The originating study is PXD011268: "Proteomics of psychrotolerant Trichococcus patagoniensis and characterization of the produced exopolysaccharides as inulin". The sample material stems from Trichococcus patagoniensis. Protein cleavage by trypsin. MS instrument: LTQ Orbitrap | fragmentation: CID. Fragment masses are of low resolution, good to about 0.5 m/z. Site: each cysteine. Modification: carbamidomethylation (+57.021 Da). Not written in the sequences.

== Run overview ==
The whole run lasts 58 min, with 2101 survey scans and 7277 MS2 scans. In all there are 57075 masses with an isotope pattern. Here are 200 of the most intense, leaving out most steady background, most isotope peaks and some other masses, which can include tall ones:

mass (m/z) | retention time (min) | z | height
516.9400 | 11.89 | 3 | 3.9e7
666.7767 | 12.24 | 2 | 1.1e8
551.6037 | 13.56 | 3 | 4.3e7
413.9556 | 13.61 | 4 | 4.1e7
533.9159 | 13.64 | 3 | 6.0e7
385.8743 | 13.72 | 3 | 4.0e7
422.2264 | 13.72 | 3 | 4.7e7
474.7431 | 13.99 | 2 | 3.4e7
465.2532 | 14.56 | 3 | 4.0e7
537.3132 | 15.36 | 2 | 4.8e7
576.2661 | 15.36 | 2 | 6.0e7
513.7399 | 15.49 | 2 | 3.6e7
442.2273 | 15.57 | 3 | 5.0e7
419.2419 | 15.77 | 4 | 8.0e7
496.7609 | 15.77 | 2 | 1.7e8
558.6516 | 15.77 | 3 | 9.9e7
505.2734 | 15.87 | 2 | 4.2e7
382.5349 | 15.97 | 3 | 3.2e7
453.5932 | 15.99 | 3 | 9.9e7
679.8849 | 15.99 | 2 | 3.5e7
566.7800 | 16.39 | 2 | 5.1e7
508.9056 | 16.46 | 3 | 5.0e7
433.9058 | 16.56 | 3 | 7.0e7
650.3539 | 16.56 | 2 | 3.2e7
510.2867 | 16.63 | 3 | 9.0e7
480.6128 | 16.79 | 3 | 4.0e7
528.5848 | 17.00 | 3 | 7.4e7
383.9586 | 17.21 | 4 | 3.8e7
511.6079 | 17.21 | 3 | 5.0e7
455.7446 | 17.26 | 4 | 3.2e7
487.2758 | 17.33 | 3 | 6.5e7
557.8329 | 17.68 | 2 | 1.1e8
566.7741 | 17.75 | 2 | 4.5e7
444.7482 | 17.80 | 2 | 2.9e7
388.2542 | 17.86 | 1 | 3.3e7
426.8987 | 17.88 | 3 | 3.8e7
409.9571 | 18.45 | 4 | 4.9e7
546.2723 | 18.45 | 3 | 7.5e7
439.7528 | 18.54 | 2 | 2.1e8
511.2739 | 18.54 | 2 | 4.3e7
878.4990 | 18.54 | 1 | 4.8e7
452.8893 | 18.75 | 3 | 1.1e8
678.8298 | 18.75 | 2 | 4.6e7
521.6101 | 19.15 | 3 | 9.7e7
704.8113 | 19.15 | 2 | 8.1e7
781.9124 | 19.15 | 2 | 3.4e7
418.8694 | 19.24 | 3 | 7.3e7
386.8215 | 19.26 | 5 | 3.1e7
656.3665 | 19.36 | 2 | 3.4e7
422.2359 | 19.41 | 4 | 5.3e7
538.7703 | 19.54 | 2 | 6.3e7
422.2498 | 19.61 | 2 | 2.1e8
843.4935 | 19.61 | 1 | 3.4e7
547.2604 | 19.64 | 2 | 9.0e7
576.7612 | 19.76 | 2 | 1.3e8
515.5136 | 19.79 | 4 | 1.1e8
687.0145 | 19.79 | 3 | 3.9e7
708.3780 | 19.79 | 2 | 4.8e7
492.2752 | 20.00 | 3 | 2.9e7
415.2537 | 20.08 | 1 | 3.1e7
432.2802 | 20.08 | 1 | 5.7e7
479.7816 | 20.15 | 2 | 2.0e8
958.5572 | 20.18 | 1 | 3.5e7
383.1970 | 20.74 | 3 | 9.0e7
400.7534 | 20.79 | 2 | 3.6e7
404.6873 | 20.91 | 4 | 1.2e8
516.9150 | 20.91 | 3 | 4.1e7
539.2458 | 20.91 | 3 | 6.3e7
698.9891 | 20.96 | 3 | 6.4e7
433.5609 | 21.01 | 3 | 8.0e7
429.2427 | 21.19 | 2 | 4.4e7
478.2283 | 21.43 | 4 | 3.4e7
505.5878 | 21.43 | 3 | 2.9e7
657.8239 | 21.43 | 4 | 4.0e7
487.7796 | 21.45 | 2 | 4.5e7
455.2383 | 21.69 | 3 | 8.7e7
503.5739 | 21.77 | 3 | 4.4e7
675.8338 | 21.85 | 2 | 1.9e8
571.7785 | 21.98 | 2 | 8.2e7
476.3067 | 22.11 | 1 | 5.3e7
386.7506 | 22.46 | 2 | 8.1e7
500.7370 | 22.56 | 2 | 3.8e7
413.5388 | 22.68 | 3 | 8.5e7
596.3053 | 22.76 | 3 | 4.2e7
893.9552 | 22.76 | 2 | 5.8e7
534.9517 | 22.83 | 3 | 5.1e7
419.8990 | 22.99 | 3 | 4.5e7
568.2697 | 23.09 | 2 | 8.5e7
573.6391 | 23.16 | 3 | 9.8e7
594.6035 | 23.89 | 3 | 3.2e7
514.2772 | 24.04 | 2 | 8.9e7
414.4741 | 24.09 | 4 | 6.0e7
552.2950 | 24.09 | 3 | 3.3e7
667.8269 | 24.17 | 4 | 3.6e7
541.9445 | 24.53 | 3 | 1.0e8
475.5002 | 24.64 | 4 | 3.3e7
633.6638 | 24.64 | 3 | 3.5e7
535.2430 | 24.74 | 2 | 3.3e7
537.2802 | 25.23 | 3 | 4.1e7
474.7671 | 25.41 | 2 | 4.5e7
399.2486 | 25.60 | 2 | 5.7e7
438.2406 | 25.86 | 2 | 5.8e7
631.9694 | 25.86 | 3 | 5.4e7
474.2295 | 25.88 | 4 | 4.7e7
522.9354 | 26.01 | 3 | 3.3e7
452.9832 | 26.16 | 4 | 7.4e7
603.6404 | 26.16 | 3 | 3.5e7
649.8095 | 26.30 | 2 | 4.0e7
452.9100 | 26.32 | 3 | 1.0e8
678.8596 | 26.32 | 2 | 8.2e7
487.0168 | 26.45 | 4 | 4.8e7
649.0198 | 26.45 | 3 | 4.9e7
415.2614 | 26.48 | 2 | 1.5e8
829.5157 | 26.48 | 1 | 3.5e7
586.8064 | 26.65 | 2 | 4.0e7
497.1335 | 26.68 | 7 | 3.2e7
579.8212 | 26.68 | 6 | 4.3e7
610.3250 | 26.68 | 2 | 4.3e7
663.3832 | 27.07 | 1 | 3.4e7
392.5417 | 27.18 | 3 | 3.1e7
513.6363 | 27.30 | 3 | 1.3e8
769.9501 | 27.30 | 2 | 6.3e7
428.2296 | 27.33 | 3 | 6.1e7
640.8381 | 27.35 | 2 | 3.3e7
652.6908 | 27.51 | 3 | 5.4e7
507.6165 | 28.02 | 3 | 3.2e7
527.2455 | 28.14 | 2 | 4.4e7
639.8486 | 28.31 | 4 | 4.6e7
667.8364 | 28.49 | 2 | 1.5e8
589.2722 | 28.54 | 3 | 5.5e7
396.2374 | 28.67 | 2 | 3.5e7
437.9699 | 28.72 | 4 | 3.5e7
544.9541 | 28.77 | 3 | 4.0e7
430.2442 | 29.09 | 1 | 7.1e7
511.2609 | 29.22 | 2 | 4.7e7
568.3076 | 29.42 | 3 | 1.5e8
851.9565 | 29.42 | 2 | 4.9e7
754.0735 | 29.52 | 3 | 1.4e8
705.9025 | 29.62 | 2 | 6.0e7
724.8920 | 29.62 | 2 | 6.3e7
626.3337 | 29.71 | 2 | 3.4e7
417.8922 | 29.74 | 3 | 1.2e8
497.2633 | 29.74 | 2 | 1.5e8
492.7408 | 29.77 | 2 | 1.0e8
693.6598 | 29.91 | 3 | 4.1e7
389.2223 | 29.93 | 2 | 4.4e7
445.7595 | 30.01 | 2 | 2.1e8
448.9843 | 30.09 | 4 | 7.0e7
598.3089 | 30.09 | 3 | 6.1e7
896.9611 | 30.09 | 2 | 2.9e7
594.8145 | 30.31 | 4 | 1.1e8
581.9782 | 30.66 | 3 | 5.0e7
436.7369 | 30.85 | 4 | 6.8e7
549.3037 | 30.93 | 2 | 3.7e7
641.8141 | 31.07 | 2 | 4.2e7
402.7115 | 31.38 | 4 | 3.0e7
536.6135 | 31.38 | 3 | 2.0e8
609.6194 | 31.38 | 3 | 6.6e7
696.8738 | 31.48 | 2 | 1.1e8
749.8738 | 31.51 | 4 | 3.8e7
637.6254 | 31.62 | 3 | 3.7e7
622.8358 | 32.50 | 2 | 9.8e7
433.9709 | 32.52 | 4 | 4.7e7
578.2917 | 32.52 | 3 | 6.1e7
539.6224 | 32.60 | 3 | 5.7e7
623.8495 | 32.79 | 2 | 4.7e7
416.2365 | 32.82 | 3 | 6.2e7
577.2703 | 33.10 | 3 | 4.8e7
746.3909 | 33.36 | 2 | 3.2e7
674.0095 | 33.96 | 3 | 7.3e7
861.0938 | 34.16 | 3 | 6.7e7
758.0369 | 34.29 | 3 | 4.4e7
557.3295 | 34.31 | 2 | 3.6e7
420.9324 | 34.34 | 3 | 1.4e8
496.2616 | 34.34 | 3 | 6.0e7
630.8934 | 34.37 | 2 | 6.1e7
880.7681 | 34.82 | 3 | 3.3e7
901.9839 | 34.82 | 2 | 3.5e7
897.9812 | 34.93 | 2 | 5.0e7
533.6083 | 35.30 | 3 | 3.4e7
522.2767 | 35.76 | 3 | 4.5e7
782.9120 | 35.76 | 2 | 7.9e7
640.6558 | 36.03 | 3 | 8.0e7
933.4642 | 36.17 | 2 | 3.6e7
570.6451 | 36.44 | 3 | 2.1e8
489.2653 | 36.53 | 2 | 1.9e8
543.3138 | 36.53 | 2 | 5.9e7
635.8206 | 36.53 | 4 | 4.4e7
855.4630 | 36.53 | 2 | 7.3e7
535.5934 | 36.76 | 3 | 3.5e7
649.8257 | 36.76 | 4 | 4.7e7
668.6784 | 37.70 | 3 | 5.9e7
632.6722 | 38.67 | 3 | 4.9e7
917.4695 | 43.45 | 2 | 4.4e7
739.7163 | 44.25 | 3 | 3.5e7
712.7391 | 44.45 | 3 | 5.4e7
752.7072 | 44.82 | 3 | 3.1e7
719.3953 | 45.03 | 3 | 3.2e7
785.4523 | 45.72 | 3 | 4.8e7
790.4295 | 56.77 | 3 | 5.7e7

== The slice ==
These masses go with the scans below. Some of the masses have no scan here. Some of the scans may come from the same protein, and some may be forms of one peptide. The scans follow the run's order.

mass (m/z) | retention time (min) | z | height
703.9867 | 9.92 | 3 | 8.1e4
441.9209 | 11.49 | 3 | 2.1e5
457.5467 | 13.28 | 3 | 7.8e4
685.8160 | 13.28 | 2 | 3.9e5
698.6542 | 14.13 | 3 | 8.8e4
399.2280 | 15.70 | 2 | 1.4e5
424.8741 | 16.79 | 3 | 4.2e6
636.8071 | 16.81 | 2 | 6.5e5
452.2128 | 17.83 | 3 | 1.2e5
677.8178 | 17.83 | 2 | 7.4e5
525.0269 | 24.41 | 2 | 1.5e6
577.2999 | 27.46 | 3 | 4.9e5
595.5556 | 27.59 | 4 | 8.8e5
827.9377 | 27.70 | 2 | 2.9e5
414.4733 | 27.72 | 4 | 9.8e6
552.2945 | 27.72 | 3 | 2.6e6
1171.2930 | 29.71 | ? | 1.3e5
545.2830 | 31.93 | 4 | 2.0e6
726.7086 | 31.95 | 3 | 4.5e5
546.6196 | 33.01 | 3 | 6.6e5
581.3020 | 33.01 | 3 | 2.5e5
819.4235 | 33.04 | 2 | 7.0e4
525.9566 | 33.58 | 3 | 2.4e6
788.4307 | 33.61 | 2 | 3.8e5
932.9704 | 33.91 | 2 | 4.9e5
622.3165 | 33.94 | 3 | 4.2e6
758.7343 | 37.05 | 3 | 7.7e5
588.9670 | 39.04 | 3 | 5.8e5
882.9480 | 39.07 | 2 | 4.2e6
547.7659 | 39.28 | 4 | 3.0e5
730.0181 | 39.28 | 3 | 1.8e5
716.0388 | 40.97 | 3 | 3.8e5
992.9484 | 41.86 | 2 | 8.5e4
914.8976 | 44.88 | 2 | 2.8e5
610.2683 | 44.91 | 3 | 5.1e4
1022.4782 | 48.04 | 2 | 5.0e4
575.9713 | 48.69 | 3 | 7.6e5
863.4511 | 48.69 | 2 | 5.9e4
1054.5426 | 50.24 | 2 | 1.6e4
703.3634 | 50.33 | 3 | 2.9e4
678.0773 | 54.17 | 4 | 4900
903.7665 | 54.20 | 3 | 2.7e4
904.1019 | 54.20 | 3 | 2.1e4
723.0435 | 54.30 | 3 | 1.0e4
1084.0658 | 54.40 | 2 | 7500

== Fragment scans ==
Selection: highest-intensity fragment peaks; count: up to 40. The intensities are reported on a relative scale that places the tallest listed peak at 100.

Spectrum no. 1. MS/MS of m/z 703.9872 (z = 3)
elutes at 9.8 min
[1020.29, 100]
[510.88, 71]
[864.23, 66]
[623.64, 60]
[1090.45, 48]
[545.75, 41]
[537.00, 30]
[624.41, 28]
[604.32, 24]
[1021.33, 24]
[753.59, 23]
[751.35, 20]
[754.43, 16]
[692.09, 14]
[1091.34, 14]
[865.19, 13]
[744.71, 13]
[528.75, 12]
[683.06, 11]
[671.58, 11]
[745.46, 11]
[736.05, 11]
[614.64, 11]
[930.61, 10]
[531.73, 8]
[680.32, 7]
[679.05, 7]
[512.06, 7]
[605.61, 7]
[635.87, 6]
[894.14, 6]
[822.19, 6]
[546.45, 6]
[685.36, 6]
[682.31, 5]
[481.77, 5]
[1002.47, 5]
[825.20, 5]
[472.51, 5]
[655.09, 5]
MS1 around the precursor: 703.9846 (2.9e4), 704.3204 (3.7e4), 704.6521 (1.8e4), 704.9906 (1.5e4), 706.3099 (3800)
Matched peaks: {"604.32": "y6", "751.35": "y7 +M(ox)", "822.19": "y8 +A", "1020.29": "y10 +PT", "510.88": "y10++", "623.64": "y12++ +PE", "930.61": "y17++", "864.23": "b7", "1090.45": "b9 +PE", "545.75": "b9++", "680.32": "b12++ +PTA", "753.59": "b13++ +M(ox)", "1002.47": "y10-H2O", "635.87": "b11-H2O++", "671.58": "b12-H2O++ or b12-NH3++", "736.05": "b6 or y14-H2O++", "744.71": "y14++ or b13-H2O++", "865.19": "b7 M+1", "1021.33": "y10 M+1", "1091.34": "b9 M+1"}
Top candidate: YSNKENQPEPTAM(ox)PSSGTR (very likely)

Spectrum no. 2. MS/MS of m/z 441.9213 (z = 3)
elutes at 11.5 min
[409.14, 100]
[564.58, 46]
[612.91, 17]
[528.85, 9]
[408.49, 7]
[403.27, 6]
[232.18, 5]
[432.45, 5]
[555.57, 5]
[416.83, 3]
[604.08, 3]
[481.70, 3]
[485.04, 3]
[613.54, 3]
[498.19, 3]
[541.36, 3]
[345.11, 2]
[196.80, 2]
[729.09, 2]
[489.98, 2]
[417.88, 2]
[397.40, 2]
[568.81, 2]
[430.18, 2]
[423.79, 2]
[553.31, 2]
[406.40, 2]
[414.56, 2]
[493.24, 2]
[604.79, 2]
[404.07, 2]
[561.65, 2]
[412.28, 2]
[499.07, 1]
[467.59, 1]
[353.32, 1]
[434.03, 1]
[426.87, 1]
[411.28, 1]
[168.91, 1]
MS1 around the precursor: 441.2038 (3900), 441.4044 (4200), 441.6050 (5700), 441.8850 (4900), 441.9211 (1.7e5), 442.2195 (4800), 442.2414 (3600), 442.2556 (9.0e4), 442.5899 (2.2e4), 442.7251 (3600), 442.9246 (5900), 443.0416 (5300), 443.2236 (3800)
Matched peaks: {"345.11": "y3 +GIR", "729.09": "y7", "528.85": "y10++ +AQK", "564.58": "y11++ +A", "612.91": "y12++ +P", "409.14": "y12+++", "196.80": "b2 +VP", "489.98": "b10++"}
Top candidate: VPAAQKGNNVGIR (near certain)

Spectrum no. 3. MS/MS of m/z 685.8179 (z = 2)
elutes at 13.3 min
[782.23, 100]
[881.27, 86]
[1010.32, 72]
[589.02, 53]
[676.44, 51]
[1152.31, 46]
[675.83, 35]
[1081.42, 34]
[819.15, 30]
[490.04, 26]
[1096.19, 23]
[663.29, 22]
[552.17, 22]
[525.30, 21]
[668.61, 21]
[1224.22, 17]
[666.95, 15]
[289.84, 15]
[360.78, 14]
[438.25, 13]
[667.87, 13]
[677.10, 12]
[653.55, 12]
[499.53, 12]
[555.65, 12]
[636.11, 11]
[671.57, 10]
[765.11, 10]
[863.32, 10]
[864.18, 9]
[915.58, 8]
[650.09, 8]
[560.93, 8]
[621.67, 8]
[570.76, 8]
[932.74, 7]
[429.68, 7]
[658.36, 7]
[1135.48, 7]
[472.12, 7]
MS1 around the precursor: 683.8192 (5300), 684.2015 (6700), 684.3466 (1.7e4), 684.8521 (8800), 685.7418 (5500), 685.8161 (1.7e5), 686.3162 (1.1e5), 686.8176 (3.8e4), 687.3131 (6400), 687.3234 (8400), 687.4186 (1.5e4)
Matched peaks: {"438.25": "y3 +YQK", "552.17": "y4 +N", "782.23": "y6 +TE", "881.27": "y7 +V", "1010.32": "y8 +E", "1081.42": "y9 +A", "1152.31": "y10 +A", "650.09": "y11++ +M(ox)", "289.84": "b3 +AM(ox)A", "360.78": "b4 +A", "490.04": "b5 +E", "589.02": "b6 +V", "819.15": "b8 +TE", "1096.19": "b10 +NY", "1224.22": "b11 +Q", "765.11": "y6-NH3", "863.32": "y7-H2O", "1135.48": "y10-NH3", "472.12": "b5-H2O", "676.44": "p-H2O++"}
Top candidate: AM(ox)AAEVTENYQK (near certain)

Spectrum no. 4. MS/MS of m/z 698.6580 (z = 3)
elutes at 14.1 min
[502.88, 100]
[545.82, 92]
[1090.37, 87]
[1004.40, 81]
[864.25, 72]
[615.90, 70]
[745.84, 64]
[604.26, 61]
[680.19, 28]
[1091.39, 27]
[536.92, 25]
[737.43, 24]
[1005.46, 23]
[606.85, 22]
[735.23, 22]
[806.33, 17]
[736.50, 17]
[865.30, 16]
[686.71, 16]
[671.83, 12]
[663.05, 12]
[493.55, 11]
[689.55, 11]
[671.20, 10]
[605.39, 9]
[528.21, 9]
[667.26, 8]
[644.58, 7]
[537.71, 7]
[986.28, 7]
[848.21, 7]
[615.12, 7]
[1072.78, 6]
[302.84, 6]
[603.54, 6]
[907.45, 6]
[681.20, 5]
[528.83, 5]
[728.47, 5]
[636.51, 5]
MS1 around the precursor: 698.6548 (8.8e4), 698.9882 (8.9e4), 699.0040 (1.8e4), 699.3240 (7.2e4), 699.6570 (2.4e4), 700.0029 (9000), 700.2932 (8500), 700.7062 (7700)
Against scan 1, this peptide measures about 15.99 Da lighter. Shared peaks include that scan's b7, b9, b9++ and y6. Moved by the same mass, divided by the ion's charge: scan 1's b13++ to 745.84, y7 to 735.23, y8 to 806.33, y10 to 1004.40, y10++ to 502.88.
Matched peaks: {"604.26": "y6", "735.23": "y7 +M", "806.33": "y8 +A", "907.45": "y9 +T", "1004.40": "y10 +P", "502.88": "y10++", "615.90": "y12++ +PE", "864.25": "b7", "1090.37": "b9 +PE", "545.82": "b9++", "745.84": "b13++", "606.85": "y12-H2O++", "536.92": "b9-H2O++", "680.19": "b12++ or y13++", "605.39": "y6 M+1", "1005.46": "y10 M+1", "1091.39": "b9 M+1"}
Top candidate: YSNKENQPEPTAMPSSGTR (near certain)

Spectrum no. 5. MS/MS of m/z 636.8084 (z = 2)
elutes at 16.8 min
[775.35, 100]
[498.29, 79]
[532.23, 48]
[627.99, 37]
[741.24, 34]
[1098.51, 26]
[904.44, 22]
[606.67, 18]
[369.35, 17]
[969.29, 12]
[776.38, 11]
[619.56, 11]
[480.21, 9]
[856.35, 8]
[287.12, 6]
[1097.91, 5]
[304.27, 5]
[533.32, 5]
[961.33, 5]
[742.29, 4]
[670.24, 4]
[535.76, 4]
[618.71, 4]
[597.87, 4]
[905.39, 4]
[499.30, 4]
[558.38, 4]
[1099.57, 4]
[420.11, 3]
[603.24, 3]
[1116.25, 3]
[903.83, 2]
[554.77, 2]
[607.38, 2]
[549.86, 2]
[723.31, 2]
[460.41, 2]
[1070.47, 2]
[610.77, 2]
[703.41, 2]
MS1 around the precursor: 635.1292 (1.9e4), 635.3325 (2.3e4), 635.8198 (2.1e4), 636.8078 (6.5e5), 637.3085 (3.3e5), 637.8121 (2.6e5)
Matched peaks: {"369.35": "y3 +GHR", "498.29": "y4 +E", "670.24": "y6 +GD", "741.24": "y7 +A", "856.35": "y8 +D", "969.29": "y9 +L", "304.27": "b2 +FR", "532.23": "b4 +LD", "603.24": "b5 +A", "775.35": "b7 +GD", "904.44": "b8 +E", "961.33": "b9 +G", "1098.51": "b10 +H", "480.21": "y4-H2O", "723.31": "y7-H2O", "287.12": "b2-NH3", "1070.47": "a10", "627.99": "p-H2O++", "499.30": "y4 M+1", "533.32": "b4 M+1", "742.29": "y7 M+1", "776.38": "b7 M+1", "905.39": "b8 M+1", "1099.57": "b10 M+1"}
Top candidate: FRLDAGDEGHR (near certain)

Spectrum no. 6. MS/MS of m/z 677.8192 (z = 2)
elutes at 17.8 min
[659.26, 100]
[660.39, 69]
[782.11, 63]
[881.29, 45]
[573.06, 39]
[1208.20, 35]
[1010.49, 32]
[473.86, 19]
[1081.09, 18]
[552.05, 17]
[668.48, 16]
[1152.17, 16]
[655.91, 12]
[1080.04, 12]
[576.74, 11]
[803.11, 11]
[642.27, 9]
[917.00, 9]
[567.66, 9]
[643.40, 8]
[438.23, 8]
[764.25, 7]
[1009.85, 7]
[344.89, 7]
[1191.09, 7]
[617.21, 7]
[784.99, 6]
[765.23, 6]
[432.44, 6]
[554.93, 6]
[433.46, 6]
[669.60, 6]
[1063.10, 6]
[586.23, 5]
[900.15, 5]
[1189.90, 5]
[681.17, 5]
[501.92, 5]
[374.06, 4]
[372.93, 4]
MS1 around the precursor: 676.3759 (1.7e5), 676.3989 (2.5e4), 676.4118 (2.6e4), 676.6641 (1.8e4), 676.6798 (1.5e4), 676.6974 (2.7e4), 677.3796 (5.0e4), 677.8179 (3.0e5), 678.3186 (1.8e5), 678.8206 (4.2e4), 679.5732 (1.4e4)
Against scan 3, this peptide measures about 16.00 Da lighter. Recurring here: that scan's y3, y4, y6, y7, y8, y9 and y10. Moved by the same mass: that scan's b4 to 344.89, b5 to 473.86, b6 to 573.06, b8 to 803.11, b10 to 1080.04.
Matched peaks: {"438.23": "y3 +YQK", "552.05": "y4 +N", "681.17": "y5 +E", "782.11": "y6 +T", "881.29": "y7 +V", "1010.49": "y8 +E", "1081.09": "y9 +A", "1152.17": "y10 +A", "576.74": "y10++", "642.27": "y11++ +M", "344.89": "b4", "473.86": "b5 +E", "573.06": "b6 +V", "803.11": "b8 +TE", "917.00": "b9 +N", "1080.04": "b10 +Y", "1208.20": "b11 +Q", "764.25": "y6-H2O", "567.66": "y10-H2O++", "554.93": "b6-H2O", "655.91": "b7-H2O", "784.99": "b8-H2O", "900.15": "b9-NH3", "668.48": "p-H2O++"}
Top candidate: AMAAEVTENYQK (near certain)

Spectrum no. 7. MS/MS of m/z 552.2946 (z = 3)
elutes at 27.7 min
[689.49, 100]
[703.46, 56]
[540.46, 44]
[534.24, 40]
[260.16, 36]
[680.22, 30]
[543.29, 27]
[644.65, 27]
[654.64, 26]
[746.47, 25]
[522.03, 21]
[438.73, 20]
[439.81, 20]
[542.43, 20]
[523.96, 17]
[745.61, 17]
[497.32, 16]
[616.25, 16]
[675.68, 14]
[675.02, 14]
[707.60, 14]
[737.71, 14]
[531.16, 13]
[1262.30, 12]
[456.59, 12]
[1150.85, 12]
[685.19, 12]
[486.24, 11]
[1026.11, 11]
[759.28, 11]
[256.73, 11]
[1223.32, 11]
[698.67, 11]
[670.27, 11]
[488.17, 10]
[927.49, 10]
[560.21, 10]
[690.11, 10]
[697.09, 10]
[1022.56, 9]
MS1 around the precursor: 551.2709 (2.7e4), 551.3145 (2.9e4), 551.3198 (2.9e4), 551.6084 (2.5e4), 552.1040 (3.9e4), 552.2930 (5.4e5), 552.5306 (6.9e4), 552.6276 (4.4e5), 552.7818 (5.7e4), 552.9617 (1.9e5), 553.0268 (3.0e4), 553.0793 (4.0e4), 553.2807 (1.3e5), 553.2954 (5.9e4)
Matched peaks: {"260.16": "y2 +LK", "488.17": "y4 +VE", "616.25": "y5 +K", "497.32": "y8++ +DFD", "707.60": "y11++ +KYE", "759.28": "b6-H2O", "689.49": "b11-H2O++", "698.67": "b11++ or y11-H2O++"}
Top candidate: QIKYEDFDKVELK (near certain)

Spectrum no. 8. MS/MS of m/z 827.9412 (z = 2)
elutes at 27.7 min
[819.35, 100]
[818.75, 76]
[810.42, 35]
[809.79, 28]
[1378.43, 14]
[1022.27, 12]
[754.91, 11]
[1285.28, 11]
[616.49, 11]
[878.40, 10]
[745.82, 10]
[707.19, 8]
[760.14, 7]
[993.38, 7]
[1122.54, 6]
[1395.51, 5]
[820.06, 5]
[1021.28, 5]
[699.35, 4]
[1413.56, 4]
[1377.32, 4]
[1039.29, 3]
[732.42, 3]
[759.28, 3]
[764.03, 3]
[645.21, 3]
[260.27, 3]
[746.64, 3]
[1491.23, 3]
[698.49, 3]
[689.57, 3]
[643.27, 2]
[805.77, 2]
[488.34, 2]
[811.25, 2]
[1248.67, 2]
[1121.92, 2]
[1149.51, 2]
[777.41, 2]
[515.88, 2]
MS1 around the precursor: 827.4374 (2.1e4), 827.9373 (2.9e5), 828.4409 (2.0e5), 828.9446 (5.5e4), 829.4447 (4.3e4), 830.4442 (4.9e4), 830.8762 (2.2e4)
Matched peaks: {"878.40": "y7", "993.38": "y8 +D", "1122.54": "y9 +E", "643.27": "y10++ +Y", "1413.56": "y11 +K", "707.19": "y11++", "764.03": "y12++ +I", "1039.29": "b8", "1395.51": "b11 +KVE", "645.21": "b5-NH3", "759.28": "b6-H2O", "760.14": "b6-NH3", "1021.28": "b8-H2O", "1022.27": "b8-NH3", "1149.51": "b9-H2O", "1378.43": "b11-NH3", "745.82": "b12-H2O++", "754.91": "b12++ or y12-H2O++", "818.75": "p-H2O++"}
Top candidate: QIKYEDFDKVELK (near certain)

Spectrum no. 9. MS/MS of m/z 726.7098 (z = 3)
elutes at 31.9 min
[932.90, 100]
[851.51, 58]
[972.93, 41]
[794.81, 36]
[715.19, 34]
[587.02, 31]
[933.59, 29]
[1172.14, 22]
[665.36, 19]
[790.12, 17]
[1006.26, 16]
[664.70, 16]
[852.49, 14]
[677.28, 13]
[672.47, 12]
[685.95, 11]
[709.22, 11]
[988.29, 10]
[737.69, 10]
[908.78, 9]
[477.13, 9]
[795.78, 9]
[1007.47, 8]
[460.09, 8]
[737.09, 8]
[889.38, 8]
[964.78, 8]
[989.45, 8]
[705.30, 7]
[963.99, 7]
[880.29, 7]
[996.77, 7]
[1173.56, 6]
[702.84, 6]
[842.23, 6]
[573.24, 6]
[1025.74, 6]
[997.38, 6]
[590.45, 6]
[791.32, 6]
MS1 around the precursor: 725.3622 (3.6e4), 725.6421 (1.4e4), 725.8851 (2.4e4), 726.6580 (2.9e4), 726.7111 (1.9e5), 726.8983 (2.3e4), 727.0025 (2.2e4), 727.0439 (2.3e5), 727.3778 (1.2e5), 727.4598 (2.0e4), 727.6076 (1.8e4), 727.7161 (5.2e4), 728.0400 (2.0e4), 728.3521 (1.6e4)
Matched peaks: {"677.28": "y6", "790.12": "y7 +L", "889.38": "y8 +V", "587.02": "y10++ +PW", "737.69": "y13++ +ETA", "794.81": "y14++ +D", "851.51": "y15++ +I", "932.90": "y16++ +Y", "996.77": "y17++ +K", "477.13": "b4", "705.30": "b6 +ID", "1006.26": "b9 +ETA", "908.78": "b16++", "972.93": "b17++ +E", "573.24": "b5-NH3", "685.95": "b12-H2O++", "963.99": "b17-H2O++", "791.32": "y7 M+1"}
Top candidate: ANKYIDETAPWVLAKDESK (near certain)

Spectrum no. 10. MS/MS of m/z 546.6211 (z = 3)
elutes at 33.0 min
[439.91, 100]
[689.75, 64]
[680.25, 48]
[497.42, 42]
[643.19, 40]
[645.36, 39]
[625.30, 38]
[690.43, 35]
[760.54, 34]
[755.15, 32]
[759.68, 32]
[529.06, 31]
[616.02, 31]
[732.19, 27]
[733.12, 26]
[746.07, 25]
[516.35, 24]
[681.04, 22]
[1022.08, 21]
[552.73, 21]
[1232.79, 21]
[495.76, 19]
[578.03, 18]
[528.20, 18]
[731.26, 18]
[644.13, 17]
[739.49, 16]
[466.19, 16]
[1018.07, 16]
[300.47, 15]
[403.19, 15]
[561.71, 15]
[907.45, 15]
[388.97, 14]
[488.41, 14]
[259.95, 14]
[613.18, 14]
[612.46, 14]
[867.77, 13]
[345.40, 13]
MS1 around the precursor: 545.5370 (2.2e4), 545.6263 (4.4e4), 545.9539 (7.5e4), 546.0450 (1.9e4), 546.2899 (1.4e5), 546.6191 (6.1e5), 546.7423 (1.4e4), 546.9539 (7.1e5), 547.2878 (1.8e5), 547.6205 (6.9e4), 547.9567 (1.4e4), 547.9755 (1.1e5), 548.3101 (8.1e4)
Matched peaks: {"259.95": "y2 +LK", "388.97": "y3 +E", "731.26": "y6 +DKV", "439.91": "y7++ +F", "497.42": "y8++ +D", "561.71": "y9++ +E", "643.19": "y10++ +Y", "516.35": "b4", "645.36": "b5 +E", "760.54": "b6 +D", "907.45": "b7 +F", "625.30": "b10++ +DKV", "689.75": "b11++ +E", "552.73": "y9-H2O++", "488.41": "y4 or y8-H2O++"}
Top candidate: (pyro)-QIKYEDFDKVELK (near certain)

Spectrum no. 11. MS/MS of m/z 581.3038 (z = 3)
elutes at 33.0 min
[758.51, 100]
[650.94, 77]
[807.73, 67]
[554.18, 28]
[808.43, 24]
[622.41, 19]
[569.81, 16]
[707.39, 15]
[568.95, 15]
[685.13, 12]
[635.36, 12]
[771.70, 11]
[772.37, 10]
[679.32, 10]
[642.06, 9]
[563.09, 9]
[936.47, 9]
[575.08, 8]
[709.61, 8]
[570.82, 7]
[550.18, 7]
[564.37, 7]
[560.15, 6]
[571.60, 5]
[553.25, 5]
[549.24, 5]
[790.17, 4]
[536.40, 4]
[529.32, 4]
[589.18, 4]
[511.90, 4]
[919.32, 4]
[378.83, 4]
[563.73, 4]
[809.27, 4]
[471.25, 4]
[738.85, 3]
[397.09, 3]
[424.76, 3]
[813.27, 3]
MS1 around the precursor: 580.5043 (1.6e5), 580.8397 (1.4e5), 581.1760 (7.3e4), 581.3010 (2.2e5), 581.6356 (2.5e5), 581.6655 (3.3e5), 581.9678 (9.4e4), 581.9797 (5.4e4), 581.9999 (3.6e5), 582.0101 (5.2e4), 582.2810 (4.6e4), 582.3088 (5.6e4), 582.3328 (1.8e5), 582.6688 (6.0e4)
Matched peaks: {"529.32": "y9++", "622.41": "y11++ +SV", "650.94": "y12++ +G", "707.39": "y13++ +L", "771.70": "y14++ +E", "807.73": "y15++ +A", "569.81": "y10-H2O++", "642.06": "y12-H2O++"}
Top candidate: QAELGSVM(ox)AHLAETLR (very likely)

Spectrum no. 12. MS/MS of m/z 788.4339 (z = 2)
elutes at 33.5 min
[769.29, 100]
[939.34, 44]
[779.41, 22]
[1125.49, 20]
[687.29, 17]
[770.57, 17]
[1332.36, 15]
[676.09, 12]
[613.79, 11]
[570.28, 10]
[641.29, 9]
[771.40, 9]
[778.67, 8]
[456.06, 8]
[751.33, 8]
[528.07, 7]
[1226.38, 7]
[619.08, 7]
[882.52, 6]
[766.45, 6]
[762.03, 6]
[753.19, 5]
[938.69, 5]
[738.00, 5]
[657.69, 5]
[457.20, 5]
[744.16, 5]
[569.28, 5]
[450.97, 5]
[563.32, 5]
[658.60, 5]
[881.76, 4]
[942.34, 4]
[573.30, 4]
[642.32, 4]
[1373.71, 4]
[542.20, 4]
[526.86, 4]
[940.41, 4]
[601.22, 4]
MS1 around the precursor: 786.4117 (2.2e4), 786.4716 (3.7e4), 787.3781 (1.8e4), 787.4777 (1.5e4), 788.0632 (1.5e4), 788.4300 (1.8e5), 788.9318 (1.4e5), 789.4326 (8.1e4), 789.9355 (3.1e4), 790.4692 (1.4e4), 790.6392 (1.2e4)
Matched peaks: {"573.30": "y5", "769.29": "y7 +PV", "882.52": "y8 +I", "939.34": "y9 +G", "1125.49": "y10 +W", "563.32": "y10++", "1226.38": "y11 +T", "613.79": "y11++", "1373.71": "y12 +F", "687.29": "y12++", "738.00": "y13++ +T", "450.97": "b4", "1332.36": "b12", "751.33": "y7-H2O", "619.08": "b5-H2O", "676.09": "b6-H2O", "779.41": "p-H2O++", "940.41": "y9 M+1"}
Top candidate: TTFTWGIPVKSNPK (near certain)

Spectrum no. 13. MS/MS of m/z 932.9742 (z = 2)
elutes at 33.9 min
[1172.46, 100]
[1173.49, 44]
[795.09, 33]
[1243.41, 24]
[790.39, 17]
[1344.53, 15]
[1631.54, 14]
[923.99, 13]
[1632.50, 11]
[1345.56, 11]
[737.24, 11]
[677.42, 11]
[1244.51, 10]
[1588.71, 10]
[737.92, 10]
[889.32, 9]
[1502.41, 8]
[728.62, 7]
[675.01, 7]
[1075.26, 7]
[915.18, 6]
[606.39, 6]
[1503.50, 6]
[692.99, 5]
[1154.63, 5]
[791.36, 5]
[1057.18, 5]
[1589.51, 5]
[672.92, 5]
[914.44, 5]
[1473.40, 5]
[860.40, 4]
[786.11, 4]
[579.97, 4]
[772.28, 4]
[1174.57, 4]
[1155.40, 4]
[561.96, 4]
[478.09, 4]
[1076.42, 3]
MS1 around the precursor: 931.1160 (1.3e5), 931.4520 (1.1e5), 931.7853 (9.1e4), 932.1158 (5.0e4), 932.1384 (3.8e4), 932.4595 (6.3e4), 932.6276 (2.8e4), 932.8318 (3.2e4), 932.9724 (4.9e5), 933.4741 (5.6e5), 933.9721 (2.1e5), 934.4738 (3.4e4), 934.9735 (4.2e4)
Against scan 9, this peptide measures about 313.17 Da lighter. The peaks in common include scan 9's y6, y8, y13++ and y14++. Shifted by that mass: scan 9's b9 to 692.99 (b6 here).
Matched peaks: {"478.09": "y4", "677.42": "y6 +AK", "889.32": "y8 +VL", "1172.46": "y10 +PW", "1243.41": "y11 +A", "1344.53": "y12 +T", "672.92": "y12++", "1473.40": "y13 +E", "737.24": "y13++", "1588.71": "y14 +D", "795.09": "y14++", "692.99": "b6", "1502.41": "b13", "1631.54": "b14 +E", "1154.63": "y10-H2O", "675.01": "b6-H2O", "790.39": "y7 or b7", "923.99": "p-H2O++", "1173.49": "y10 M+1", "1244.51": "y11 M+1", "1345.56": "y12 M+1", "1503.50": "b13 M+1", "1632.50": "b14 M+1"}
Top candidate: YIDETAPWVLAKDESK (near certain)

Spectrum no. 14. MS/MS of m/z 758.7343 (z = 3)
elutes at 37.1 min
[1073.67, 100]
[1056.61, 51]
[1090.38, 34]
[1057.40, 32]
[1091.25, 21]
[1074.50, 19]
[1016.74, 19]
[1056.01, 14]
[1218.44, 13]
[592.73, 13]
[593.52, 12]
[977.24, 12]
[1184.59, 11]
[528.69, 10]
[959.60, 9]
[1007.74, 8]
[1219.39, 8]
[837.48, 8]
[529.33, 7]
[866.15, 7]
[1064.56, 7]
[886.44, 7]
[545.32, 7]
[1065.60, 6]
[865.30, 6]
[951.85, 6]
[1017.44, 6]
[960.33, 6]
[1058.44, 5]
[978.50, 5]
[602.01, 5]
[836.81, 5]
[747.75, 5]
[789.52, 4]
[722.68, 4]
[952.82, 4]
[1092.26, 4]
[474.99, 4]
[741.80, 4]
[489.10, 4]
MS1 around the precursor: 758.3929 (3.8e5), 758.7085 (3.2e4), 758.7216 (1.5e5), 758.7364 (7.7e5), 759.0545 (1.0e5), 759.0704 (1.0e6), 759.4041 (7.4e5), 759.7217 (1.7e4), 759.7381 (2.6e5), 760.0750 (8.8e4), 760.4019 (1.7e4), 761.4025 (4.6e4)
Matched peaks: {"545.32": "y5", "789.52": "y7 +ED", "959.60": "y9 +GL", "1056.61": "y10 +P", "528.69": "y10++", "1184.59": "y11 +K", "592.73": "y11++", "836.81": "y15++", "886.44": "y16++ +V", "951.85": "y17++ +M", "1016.74": "y18++ +E", "1073.67": "y19++ +N", "977.24": "b8", "1090.38": "b9 +I", "1218.44": "b10 +K", "865.30": "b15++", "1064.56": "y19-H2O++", "960.33": "b8-NH3", "1091.25": "b9 M+1", "1219.39": "b10 M+1"}
Top candidate: KNEMVNNFIKPGLEDLAVSR (near certain)

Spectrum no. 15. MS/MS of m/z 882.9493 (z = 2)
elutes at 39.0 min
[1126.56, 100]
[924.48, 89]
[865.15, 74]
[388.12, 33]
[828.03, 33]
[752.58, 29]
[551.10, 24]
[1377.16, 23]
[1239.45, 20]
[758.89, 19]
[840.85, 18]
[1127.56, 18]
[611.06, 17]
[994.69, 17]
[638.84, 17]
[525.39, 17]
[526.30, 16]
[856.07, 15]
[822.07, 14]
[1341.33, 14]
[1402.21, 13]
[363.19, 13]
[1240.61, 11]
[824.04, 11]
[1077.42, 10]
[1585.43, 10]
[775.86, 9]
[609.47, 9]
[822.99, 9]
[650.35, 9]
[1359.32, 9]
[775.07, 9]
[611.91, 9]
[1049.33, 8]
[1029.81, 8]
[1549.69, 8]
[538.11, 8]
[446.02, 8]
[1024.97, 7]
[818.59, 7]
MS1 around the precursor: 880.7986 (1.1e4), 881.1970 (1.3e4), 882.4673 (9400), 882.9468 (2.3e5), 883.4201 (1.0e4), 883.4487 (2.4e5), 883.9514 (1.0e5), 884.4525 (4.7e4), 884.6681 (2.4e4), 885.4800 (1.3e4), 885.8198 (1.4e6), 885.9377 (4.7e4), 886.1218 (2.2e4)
Matched peaks: {"388.12": "y4", "551.10": "y5 +Y", "924.48": "y8 +PIY", "1126.56": "y10 +TT", "1239.45": "y11 +I", "1549.69": "y13 +FY", "775.86": "y13++", "363.19": "b3 +NTF", "1127.56": "y10 M+1", "1240.61": "y11 M+1"}
Top candidate: NTFYITTPIYYPSGK (near certain)

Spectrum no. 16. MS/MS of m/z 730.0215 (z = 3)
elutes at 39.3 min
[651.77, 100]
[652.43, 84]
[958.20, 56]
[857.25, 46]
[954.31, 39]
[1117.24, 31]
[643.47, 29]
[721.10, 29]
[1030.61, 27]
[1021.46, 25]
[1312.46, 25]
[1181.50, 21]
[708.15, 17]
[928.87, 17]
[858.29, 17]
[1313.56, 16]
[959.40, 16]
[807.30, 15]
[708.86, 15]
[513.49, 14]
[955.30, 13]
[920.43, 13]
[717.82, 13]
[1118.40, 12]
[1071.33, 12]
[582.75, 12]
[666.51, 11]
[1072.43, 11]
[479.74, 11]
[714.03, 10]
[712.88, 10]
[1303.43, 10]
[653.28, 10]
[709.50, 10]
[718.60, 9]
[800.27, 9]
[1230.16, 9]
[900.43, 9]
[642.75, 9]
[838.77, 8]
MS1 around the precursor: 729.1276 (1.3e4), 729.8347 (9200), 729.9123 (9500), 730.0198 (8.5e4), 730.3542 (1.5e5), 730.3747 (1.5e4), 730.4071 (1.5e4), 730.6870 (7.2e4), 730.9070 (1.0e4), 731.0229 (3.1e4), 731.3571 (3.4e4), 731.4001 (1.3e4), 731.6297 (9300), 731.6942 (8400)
Matched peaks: {"800.27": "y7", "857.25": "y8 +G", "958.20": "y9 +T", "479.74": "y9++", "1071.33": "y10 +L", "900.43": "y16++", "1030.61": "y18++ +LM(ox)", "708.15": "b6", "807.30": "b7 +V", "954.31": "b8 +F", "1117.24": "b9 +Y", "666.51": "b11++ +LT", "928.87": "b16++", "1021.46": "b18++ or y18-H2O++", "858.29": "y8 M+1", "955.30": "b8 M+1", "1118.40": "b9 M+1"}
Top candidate: KLM(ox)GFDVFYLTGSDEHGQK (near certain)

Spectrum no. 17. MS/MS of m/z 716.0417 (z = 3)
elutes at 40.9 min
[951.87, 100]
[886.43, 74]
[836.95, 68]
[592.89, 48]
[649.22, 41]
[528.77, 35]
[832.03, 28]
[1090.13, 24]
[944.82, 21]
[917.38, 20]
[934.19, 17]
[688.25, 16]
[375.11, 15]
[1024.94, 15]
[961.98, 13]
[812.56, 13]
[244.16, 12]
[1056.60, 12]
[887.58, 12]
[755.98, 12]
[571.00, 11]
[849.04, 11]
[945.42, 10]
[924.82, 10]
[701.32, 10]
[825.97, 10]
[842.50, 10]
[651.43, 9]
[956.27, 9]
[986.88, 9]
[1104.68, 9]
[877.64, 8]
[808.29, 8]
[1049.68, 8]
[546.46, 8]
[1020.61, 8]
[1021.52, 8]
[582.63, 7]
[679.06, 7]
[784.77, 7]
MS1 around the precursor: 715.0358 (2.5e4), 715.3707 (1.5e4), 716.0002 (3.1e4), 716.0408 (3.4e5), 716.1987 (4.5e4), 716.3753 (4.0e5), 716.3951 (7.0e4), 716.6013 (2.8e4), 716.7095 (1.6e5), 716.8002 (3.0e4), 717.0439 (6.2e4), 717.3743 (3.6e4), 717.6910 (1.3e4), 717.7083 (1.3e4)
Relative to scan 14, this peptide measures about 128.08 Da lighter. Shared peaks include scan 14's y10, y10++, y11++, y15++, y16++ and y17++.
Matched peaks: {"1056.60": "y10", "528.77": "y10++", "592.89": "y11++ +K", "649.22": "y12++ +I", "836.95": "y15++ +NNF", "886.43": "y16++ +V", "951.87": "y17++ +M", "375.11": "b3 +NEM", "679.06": "b12++", "986.88": "b18++", "571.00": "b5-NH3", "244.16": "b2 or y2-H2O", "849.04": "b7 or b15-H2O++"}
Top candidate: NEMVNNFIKPGLEDLAVSR (very likely)

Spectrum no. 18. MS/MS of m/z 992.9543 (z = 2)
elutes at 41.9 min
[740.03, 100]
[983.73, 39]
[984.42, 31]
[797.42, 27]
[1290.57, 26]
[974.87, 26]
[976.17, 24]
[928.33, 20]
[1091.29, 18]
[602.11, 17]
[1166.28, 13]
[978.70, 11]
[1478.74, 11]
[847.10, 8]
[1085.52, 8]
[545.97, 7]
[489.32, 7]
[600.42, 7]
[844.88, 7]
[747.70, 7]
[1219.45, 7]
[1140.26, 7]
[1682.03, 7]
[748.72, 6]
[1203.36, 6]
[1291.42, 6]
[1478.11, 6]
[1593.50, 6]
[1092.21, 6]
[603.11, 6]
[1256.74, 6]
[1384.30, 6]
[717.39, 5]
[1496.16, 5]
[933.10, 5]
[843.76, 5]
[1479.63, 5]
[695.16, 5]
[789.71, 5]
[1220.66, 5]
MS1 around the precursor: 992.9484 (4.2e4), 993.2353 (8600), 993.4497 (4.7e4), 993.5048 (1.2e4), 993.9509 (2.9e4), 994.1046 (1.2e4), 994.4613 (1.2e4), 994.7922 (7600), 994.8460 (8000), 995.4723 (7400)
Matched peaks: {"489.32": "y3 +WKR", "602.11": "y4 +L", "717.39": "y5 +D", "976.17": "y7 +MQ", "1091.29": "y8 +D", "1219.45": "y9 +Q", "1290.57": "y10 +A", "1478.74": "y12 +GM", "740.03": "y12++", "1593.50": "y13 +D", "797.42": "y13++", "847.10": "y14++ +V", "928.33": "y15++ +Y", "695.16": "b6", "1140.26": "b10", "983.73": "p-H2O++", "603.11": "y4 M+1", "1092.21": "y8 M+1", "1291.42": "y10 M+1", "1479.63": "y12 M+1"}
Top candidate: EYVDGMAQDMQDLWKR (near certain)

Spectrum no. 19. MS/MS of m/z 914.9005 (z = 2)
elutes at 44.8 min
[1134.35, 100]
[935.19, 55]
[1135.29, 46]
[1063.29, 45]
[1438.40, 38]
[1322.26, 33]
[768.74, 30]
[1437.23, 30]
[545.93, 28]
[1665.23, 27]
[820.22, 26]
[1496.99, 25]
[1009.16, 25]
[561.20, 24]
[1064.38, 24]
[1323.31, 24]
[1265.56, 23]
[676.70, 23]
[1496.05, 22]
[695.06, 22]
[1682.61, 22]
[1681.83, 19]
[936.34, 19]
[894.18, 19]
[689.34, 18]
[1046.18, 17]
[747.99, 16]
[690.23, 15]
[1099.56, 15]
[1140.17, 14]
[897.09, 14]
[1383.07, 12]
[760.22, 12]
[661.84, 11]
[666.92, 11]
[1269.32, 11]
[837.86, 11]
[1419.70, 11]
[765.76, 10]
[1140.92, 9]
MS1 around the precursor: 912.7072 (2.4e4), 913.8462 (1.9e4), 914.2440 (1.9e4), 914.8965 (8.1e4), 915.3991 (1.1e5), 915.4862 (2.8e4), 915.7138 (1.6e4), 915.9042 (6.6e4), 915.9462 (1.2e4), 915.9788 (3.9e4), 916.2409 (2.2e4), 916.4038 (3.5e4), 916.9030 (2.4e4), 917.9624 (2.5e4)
Relative to scan 18, this peptide measures about 156.11 Da lighter. Shared peaks include that scan's b6 and b10. Moved by the same mass: scan 18's y5 to 561.20 (y4 here), y7 to 820.22 (y6 here), y8 to 935.19 (y7 here), y9 to 1063.29 (y8 here), y10 to 1134.35 (y9 here).
Matched peaks: {"561.20": "y4", "689.34": "y5 +Q", "820.22": "y6 +M", "935.19": "y7 +D", "1063.29": "y8 +Q", "1134.35": "y9 +A", "1265.56": "y10 +M", "1322.26": "y11 +G", "661.84": "y11++", "1437.23": "y12 +D", "768.74": "y13++ +V", "695.06": "b6", "894.18": "b8 +AQ", "1009.16": "b9 +D", "1140.17": "b10 +M", "545.93": "b5-H2O", "747.99": "b7-H2O", "936.34": "y7 M+1", "1064.38": "y8 M+1", "1135.29": "y9 M+1", "1323.31": "y11 M+1"}
Top candidate: EYVDGMAQDMQDLWK (near certain)

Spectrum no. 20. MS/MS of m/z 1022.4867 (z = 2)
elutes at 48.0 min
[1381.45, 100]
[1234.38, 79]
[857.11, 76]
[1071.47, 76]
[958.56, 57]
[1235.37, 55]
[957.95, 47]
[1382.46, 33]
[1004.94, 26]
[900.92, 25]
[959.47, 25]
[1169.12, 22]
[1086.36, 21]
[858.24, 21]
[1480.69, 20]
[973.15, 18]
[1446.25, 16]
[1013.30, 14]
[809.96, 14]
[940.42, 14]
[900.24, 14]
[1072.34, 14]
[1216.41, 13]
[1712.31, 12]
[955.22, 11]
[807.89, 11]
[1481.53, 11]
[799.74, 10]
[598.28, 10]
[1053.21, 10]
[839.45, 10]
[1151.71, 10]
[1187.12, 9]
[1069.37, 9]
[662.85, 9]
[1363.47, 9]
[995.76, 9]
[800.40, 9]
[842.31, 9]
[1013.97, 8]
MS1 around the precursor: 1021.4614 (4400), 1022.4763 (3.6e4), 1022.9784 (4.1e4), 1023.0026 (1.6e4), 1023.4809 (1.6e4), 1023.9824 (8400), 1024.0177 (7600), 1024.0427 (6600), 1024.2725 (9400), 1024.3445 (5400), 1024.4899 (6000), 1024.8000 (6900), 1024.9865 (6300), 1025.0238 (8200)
Compared with scan 16, the neutral mass is about 144.08 Da lighter. Recurring here: that scan's y8, y9, y10 and y16++. Shifted by that mass: scan 16's b8 to 809.96 (b7 here), b9 to 973.15 (b8 here).
Matched peaks: {"598.28": "y5", "857.11": "y8 +GSD", "958.56": "y9 +T", "1071.47": "y10 +L", "1234.38": "y11 +Y", "1381.45": "y12 +F", "1480.69": "y13 +V", "900.24": "y16++ +GFD", "809.96": "b7", "973.15": "b8 +Y", "1086.36": "b9 +L", "1187.12": "b10 +T", "1446.25": "b13 +GSD", "1712.31": "b15 +EH", "1053.21": "y10-H2O", "1363.47": "y12-H2O", "955.22": "b8-H2O", "1216.41": "y11-H2O or a11", "1013.30": "p-H2O++", "858.24": "y8 M+1", "959.47": "y9 M+1", "1072.34": "y10 M+1", "1235.37": "y11 M+1", "1382.46": "y12 M+1", "1481.53": "y13 M+1"}
Top candidate: LMGFDVFYLTGSDEHGQK (near certain)

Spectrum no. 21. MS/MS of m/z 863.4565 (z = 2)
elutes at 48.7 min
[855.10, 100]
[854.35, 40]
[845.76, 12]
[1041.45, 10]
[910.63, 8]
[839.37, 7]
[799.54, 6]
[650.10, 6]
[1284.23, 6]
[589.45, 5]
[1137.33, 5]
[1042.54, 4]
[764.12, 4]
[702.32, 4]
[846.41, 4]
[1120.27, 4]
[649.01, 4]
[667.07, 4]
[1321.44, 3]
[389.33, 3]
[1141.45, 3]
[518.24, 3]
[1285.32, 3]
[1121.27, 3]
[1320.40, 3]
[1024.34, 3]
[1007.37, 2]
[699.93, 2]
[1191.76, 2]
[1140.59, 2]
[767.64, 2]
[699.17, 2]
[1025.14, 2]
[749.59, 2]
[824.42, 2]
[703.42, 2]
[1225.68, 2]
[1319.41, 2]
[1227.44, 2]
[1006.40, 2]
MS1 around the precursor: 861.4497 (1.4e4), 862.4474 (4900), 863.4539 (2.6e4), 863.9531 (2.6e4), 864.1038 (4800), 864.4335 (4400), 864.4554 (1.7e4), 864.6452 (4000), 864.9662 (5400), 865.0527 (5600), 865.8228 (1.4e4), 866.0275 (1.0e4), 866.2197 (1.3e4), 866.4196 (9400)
Matched peaks: {"389.33": "y3 +TLR", "518.24": "y4 +E", "589.45": "y5 +A", "702.32": "y6 +L", "839.37": "y7 +H", "910.63": "y8 +A", "1041.45": "y9 +M", "1140.59": "y10 +V", "764.12": "y14++", "1024.34": "b10", "1137.33": "b11 +L", "667.07": "b7-H2O", "1006.40": "b10-H2O", "1007.37": "b10-NH3", "1320.40": "b13-NH3", "854.35": "p-H2O++", "703.42": "y6 M+1", "1025.14": "b10 M+1", "1042.54": "y9 M+1"}
Top candidate: QAELGSVMAHLAETLR (near certain)

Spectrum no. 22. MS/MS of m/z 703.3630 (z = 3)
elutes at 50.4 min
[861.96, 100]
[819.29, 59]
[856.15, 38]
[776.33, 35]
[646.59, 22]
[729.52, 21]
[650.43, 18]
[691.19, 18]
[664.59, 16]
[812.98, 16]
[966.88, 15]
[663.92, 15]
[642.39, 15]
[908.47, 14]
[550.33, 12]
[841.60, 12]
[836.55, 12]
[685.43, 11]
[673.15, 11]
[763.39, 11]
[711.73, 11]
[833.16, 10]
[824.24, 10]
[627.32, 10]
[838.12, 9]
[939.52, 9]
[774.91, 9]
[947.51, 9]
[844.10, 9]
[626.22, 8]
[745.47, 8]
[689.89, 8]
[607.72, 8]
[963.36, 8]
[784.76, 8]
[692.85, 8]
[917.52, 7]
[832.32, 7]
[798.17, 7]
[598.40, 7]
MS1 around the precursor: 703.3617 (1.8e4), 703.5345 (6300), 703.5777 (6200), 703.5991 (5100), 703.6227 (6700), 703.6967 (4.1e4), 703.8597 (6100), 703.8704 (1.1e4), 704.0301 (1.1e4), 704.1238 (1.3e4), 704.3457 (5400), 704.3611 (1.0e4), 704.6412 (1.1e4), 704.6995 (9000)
Matched peaks: {"650.43": "y5", "763.39": "y6 +L", "833.16": "y15++", "745.47": "y6-H2O"}
Top candidate: LVCATTEDPASSLLQTFVR (very likely)

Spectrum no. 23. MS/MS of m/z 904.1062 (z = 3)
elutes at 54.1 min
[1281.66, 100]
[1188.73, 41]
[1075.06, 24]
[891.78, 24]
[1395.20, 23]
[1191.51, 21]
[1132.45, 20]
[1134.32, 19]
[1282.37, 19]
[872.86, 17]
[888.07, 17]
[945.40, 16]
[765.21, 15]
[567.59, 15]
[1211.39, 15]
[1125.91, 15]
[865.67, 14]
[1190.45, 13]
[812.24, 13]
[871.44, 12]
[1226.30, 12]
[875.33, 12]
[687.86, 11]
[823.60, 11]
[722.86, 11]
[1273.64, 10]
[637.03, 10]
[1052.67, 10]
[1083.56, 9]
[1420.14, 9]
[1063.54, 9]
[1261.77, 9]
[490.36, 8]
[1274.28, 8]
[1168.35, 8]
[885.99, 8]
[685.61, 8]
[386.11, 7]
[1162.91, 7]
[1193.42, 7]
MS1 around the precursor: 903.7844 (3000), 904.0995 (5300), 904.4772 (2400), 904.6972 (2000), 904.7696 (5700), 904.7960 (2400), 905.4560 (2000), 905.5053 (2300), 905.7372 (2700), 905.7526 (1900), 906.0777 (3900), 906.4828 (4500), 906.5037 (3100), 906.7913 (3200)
Matched peaks: {"1063.54": "y8", "1162.91": "y20++", "637.03": "b12++", "722.86": "b14++ +DG", "888.07": "b17++ +MAQ", "945.40": "b18++ +D", "1075.06": "b20++ +MQ", "1132.45": "b21++ +D", "1188.73": "b22++ +L", "1281.66": "b23++ +W", "1134.32": "y9 or y19++"}
Top candidate: AAELGITPKEYVDGMAQDMQDLWK at M+1 (very likely)

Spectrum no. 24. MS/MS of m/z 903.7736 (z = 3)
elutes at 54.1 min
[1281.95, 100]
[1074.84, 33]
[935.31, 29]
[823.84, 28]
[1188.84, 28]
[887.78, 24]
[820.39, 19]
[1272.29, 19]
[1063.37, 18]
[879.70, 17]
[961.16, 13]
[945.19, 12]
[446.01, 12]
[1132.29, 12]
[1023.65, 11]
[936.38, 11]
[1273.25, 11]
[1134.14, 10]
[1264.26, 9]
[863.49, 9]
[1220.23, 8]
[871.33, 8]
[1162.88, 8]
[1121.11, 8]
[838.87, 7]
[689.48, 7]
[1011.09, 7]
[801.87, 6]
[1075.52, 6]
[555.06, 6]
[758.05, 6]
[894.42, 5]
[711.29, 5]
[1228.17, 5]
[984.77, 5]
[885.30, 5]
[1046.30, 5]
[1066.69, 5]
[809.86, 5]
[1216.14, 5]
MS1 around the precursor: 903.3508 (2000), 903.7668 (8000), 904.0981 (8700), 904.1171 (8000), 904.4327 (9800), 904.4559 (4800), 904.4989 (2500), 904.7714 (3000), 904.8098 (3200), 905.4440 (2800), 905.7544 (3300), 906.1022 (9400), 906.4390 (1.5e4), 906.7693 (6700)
Against scan 19, the neutral mass is about 880.51 Da heavier. Shared peaks include that scan's y6, y7 and y8.
Matched peaks: {"446.01": "y3 +LWK", "820.39": "y6 +MQD", "935.31": "y7 +D", "1063.37": "y8 +Q", "1162.88": "y20++", "555.06": "b6", "823.84": "b16++", "887.78": "b17++ +Q", "945.19": "b18++ +D", "1011.09": "b19++ +M", "1074.84": "b20++ +Q", "1132.29": "b21++ +D", "1188.84": "b22++ +L", "1281.95": "b23++ +W", "1046.30": "y8-NH3", "1134.14": "y9 or y19++", "936.38": "y7 M+1"}
Top candidate: AAELGITPKEYVDGMAQDMQDLWK (near certain)

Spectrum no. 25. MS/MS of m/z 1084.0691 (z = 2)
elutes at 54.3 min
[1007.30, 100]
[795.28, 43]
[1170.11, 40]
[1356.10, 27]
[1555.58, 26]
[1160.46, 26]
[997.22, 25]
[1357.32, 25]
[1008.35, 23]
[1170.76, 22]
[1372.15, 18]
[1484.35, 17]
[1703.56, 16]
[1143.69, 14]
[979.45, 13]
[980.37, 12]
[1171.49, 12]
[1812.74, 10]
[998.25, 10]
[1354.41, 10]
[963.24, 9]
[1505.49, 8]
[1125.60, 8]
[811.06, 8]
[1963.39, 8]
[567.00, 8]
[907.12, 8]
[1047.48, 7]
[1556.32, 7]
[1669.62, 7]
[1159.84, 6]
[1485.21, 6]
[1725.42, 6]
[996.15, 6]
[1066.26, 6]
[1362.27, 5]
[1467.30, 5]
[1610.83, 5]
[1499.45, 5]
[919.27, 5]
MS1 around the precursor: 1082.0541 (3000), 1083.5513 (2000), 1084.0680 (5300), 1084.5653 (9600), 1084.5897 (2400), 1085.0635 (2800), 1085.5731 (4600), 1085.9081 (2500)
Matched peaks: {"795.28": "y7", "1007.30": "y9 +PD", "1170.11": "y10 +Y", "1484.35": "y12 +QW", "1555.58": "y13 +A", "1725.42": "y15 +GI", "1812.74": "y16 +S", "907.12": "y16++", "963.24": "y17++ +L", "811.06": "b8", "997.22": "b9 +W", "1160.46": "b10 +Y", "1703.56": "b15", "1467.30": "y12-NH3", "979.45": "b9-H2O", "1354.41": "b12-H2O", "998.25": "b9 M+1", "1008.35": "y9 M+1", "1485.21": "y12 M+1"}
Top candidate: QILSGIAQWYPDPAYFIGK (near certain)

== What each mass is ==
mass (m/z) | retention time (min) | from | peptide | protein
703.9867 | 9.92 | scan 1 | YSNKENQPEPTAM(ox)PSSGTR | Transcriptional regulatory protein LevR (A0A2T5IL34)
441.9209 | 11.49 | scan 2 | VPAAQKGNNVGIR | Transcriptional regulatory protein LevR (A0A2T5IL34)
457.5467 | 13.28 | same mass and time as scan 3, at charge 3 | AM(ox)AAEVTENYQK | metG
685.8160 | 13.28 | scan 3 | AM(ox)AAEVTENYQK | metG
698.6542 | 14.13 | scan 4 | YSNKENQPEPTAMPSSGTR | Transcriptional regulatory protein LevR (A0A2T5IL34)
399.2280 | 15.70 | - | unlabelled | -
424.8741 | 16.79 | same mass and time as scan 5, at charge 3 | FRLDAGDEGHR | metG
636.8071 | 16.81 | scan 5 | FRLDAGDEGHR | metG
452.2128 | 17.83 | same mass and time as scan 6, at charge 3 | AMAAEVTENYQK | metG
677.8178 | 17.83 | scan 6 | AMAAEVTENYQK | metG
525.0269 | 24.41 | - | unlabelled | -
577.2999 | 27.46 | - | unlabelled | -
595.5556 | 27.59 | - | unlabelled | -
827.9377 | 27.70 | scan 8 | QIKYEDFDKVELK | metG
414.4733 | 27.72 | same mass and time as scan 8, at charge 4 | QIKYEDFDKVELK | metG
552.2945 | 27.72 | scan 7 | QIKYEDFDKVELK | metG
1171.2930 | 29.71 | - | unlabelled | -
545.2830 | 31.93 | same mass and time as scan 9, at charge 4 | ANKYIDETAPWVLAKDESK | metG
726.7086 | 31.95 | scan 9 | ANKYIDETAPWVLAKDESK | metG
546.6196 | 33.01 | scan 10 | (pyro)-QIKYEDFDKVELK | metG
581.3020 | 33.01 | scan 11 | QAELGSVM(ox)AHLAETLR | metG
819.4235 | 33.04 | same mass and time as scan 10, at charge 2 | (pyro)-QIKYEDFDKVELK | metG
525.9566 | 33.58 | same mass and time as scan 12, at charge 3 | TTFTWGIPVKSNPK | metG
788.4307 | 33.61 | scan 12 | TTFTWGIPVKSNPK | metG
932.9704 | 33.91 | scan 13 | YIDETAPWVLAKDESK | metG
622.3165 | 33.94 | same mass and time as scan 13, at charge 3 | YIDETAPWVLAKDESK | metG
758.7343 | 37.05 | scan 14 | KNEMVNNFIKPGLEDLAVSR | metG
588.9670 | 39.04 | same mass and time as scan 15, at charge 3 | NTFYITTPIYYPSGK | metG
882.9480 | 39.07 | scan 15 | NTFYITTPIYYPSGK | metG
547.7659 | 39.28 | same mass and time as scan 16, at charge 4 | KLM(ox)GFDVFYLTGSDEHGQK | metG
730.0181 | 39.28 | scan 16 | KLM(ox)GFDVFYLTGSDEHGQK | metG
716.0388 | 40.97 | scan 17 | NEMVNNFIKPGLEDLAVSR | metG
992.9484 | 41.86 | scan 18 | EYVDGMAQDMQDLWKR | metG
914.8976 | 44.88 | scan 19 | EYVDGMAQDMQDLWK | metG
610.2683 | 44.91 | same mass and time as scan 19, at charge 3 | EYVDGMAQDMQDLWK | metG
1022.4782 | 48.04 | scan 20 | LMGFDVFYLTGSDEHGQK | metG
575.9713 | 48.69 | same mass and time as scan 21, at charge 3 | QAELGSVMAHLAETLR | metG
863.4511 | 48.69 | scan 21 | QAELGSVMAHLAETLR | metG
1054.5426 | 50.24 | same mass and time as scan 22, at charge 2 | LVCATTEDPASSLLQTFVR | Transcriptional regulatory protein LevR (A0A2T5IL34)
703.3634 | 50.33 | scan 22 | LVCATTEDPASSLLQTFVR | Transcriptional regulatory protein LevR (A0A2T5IL34)
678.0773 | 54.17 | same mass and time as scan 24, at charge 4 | AAELGITPKEYVDGMAQDMQDLWK | metG
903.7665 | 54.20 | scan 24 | AAELGITPKEYVDGMAQDMQDLWK | metG
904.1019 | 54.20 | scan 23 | AAELGITPKEYVDGMAQDMQDLWK at M+1 | metG
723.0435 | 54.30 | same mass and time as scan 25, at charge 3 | QILSGIAQWYPDPAYFIGK | metG
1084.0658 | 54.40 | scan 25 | QILSGIAQWYPDPAYFIGK | metG

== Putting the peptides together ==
- Scans 1, 2, 4 and 22: 3 peptides of Transcriptional regulatory protein LevR (C8U37_10880, A0A2T5IL34). These scans cover residues 85-103, 112-124 and 281-299 of its 958 residues.
- Scans 3, 5, 6, 7, 8, 9, 10, 11, 12, 13, 14, 15, 16, 17, 18, 19, 20, 21, 23, 24 and 25: 16 peptides of Methionine--tRNA ligase (metG, A0A2T5IPC9). These scans cover residues 6-20, 40-58, 63-87, 200-233, 401-412, 433-467, 565-577 and 596-625 of its 672 residues.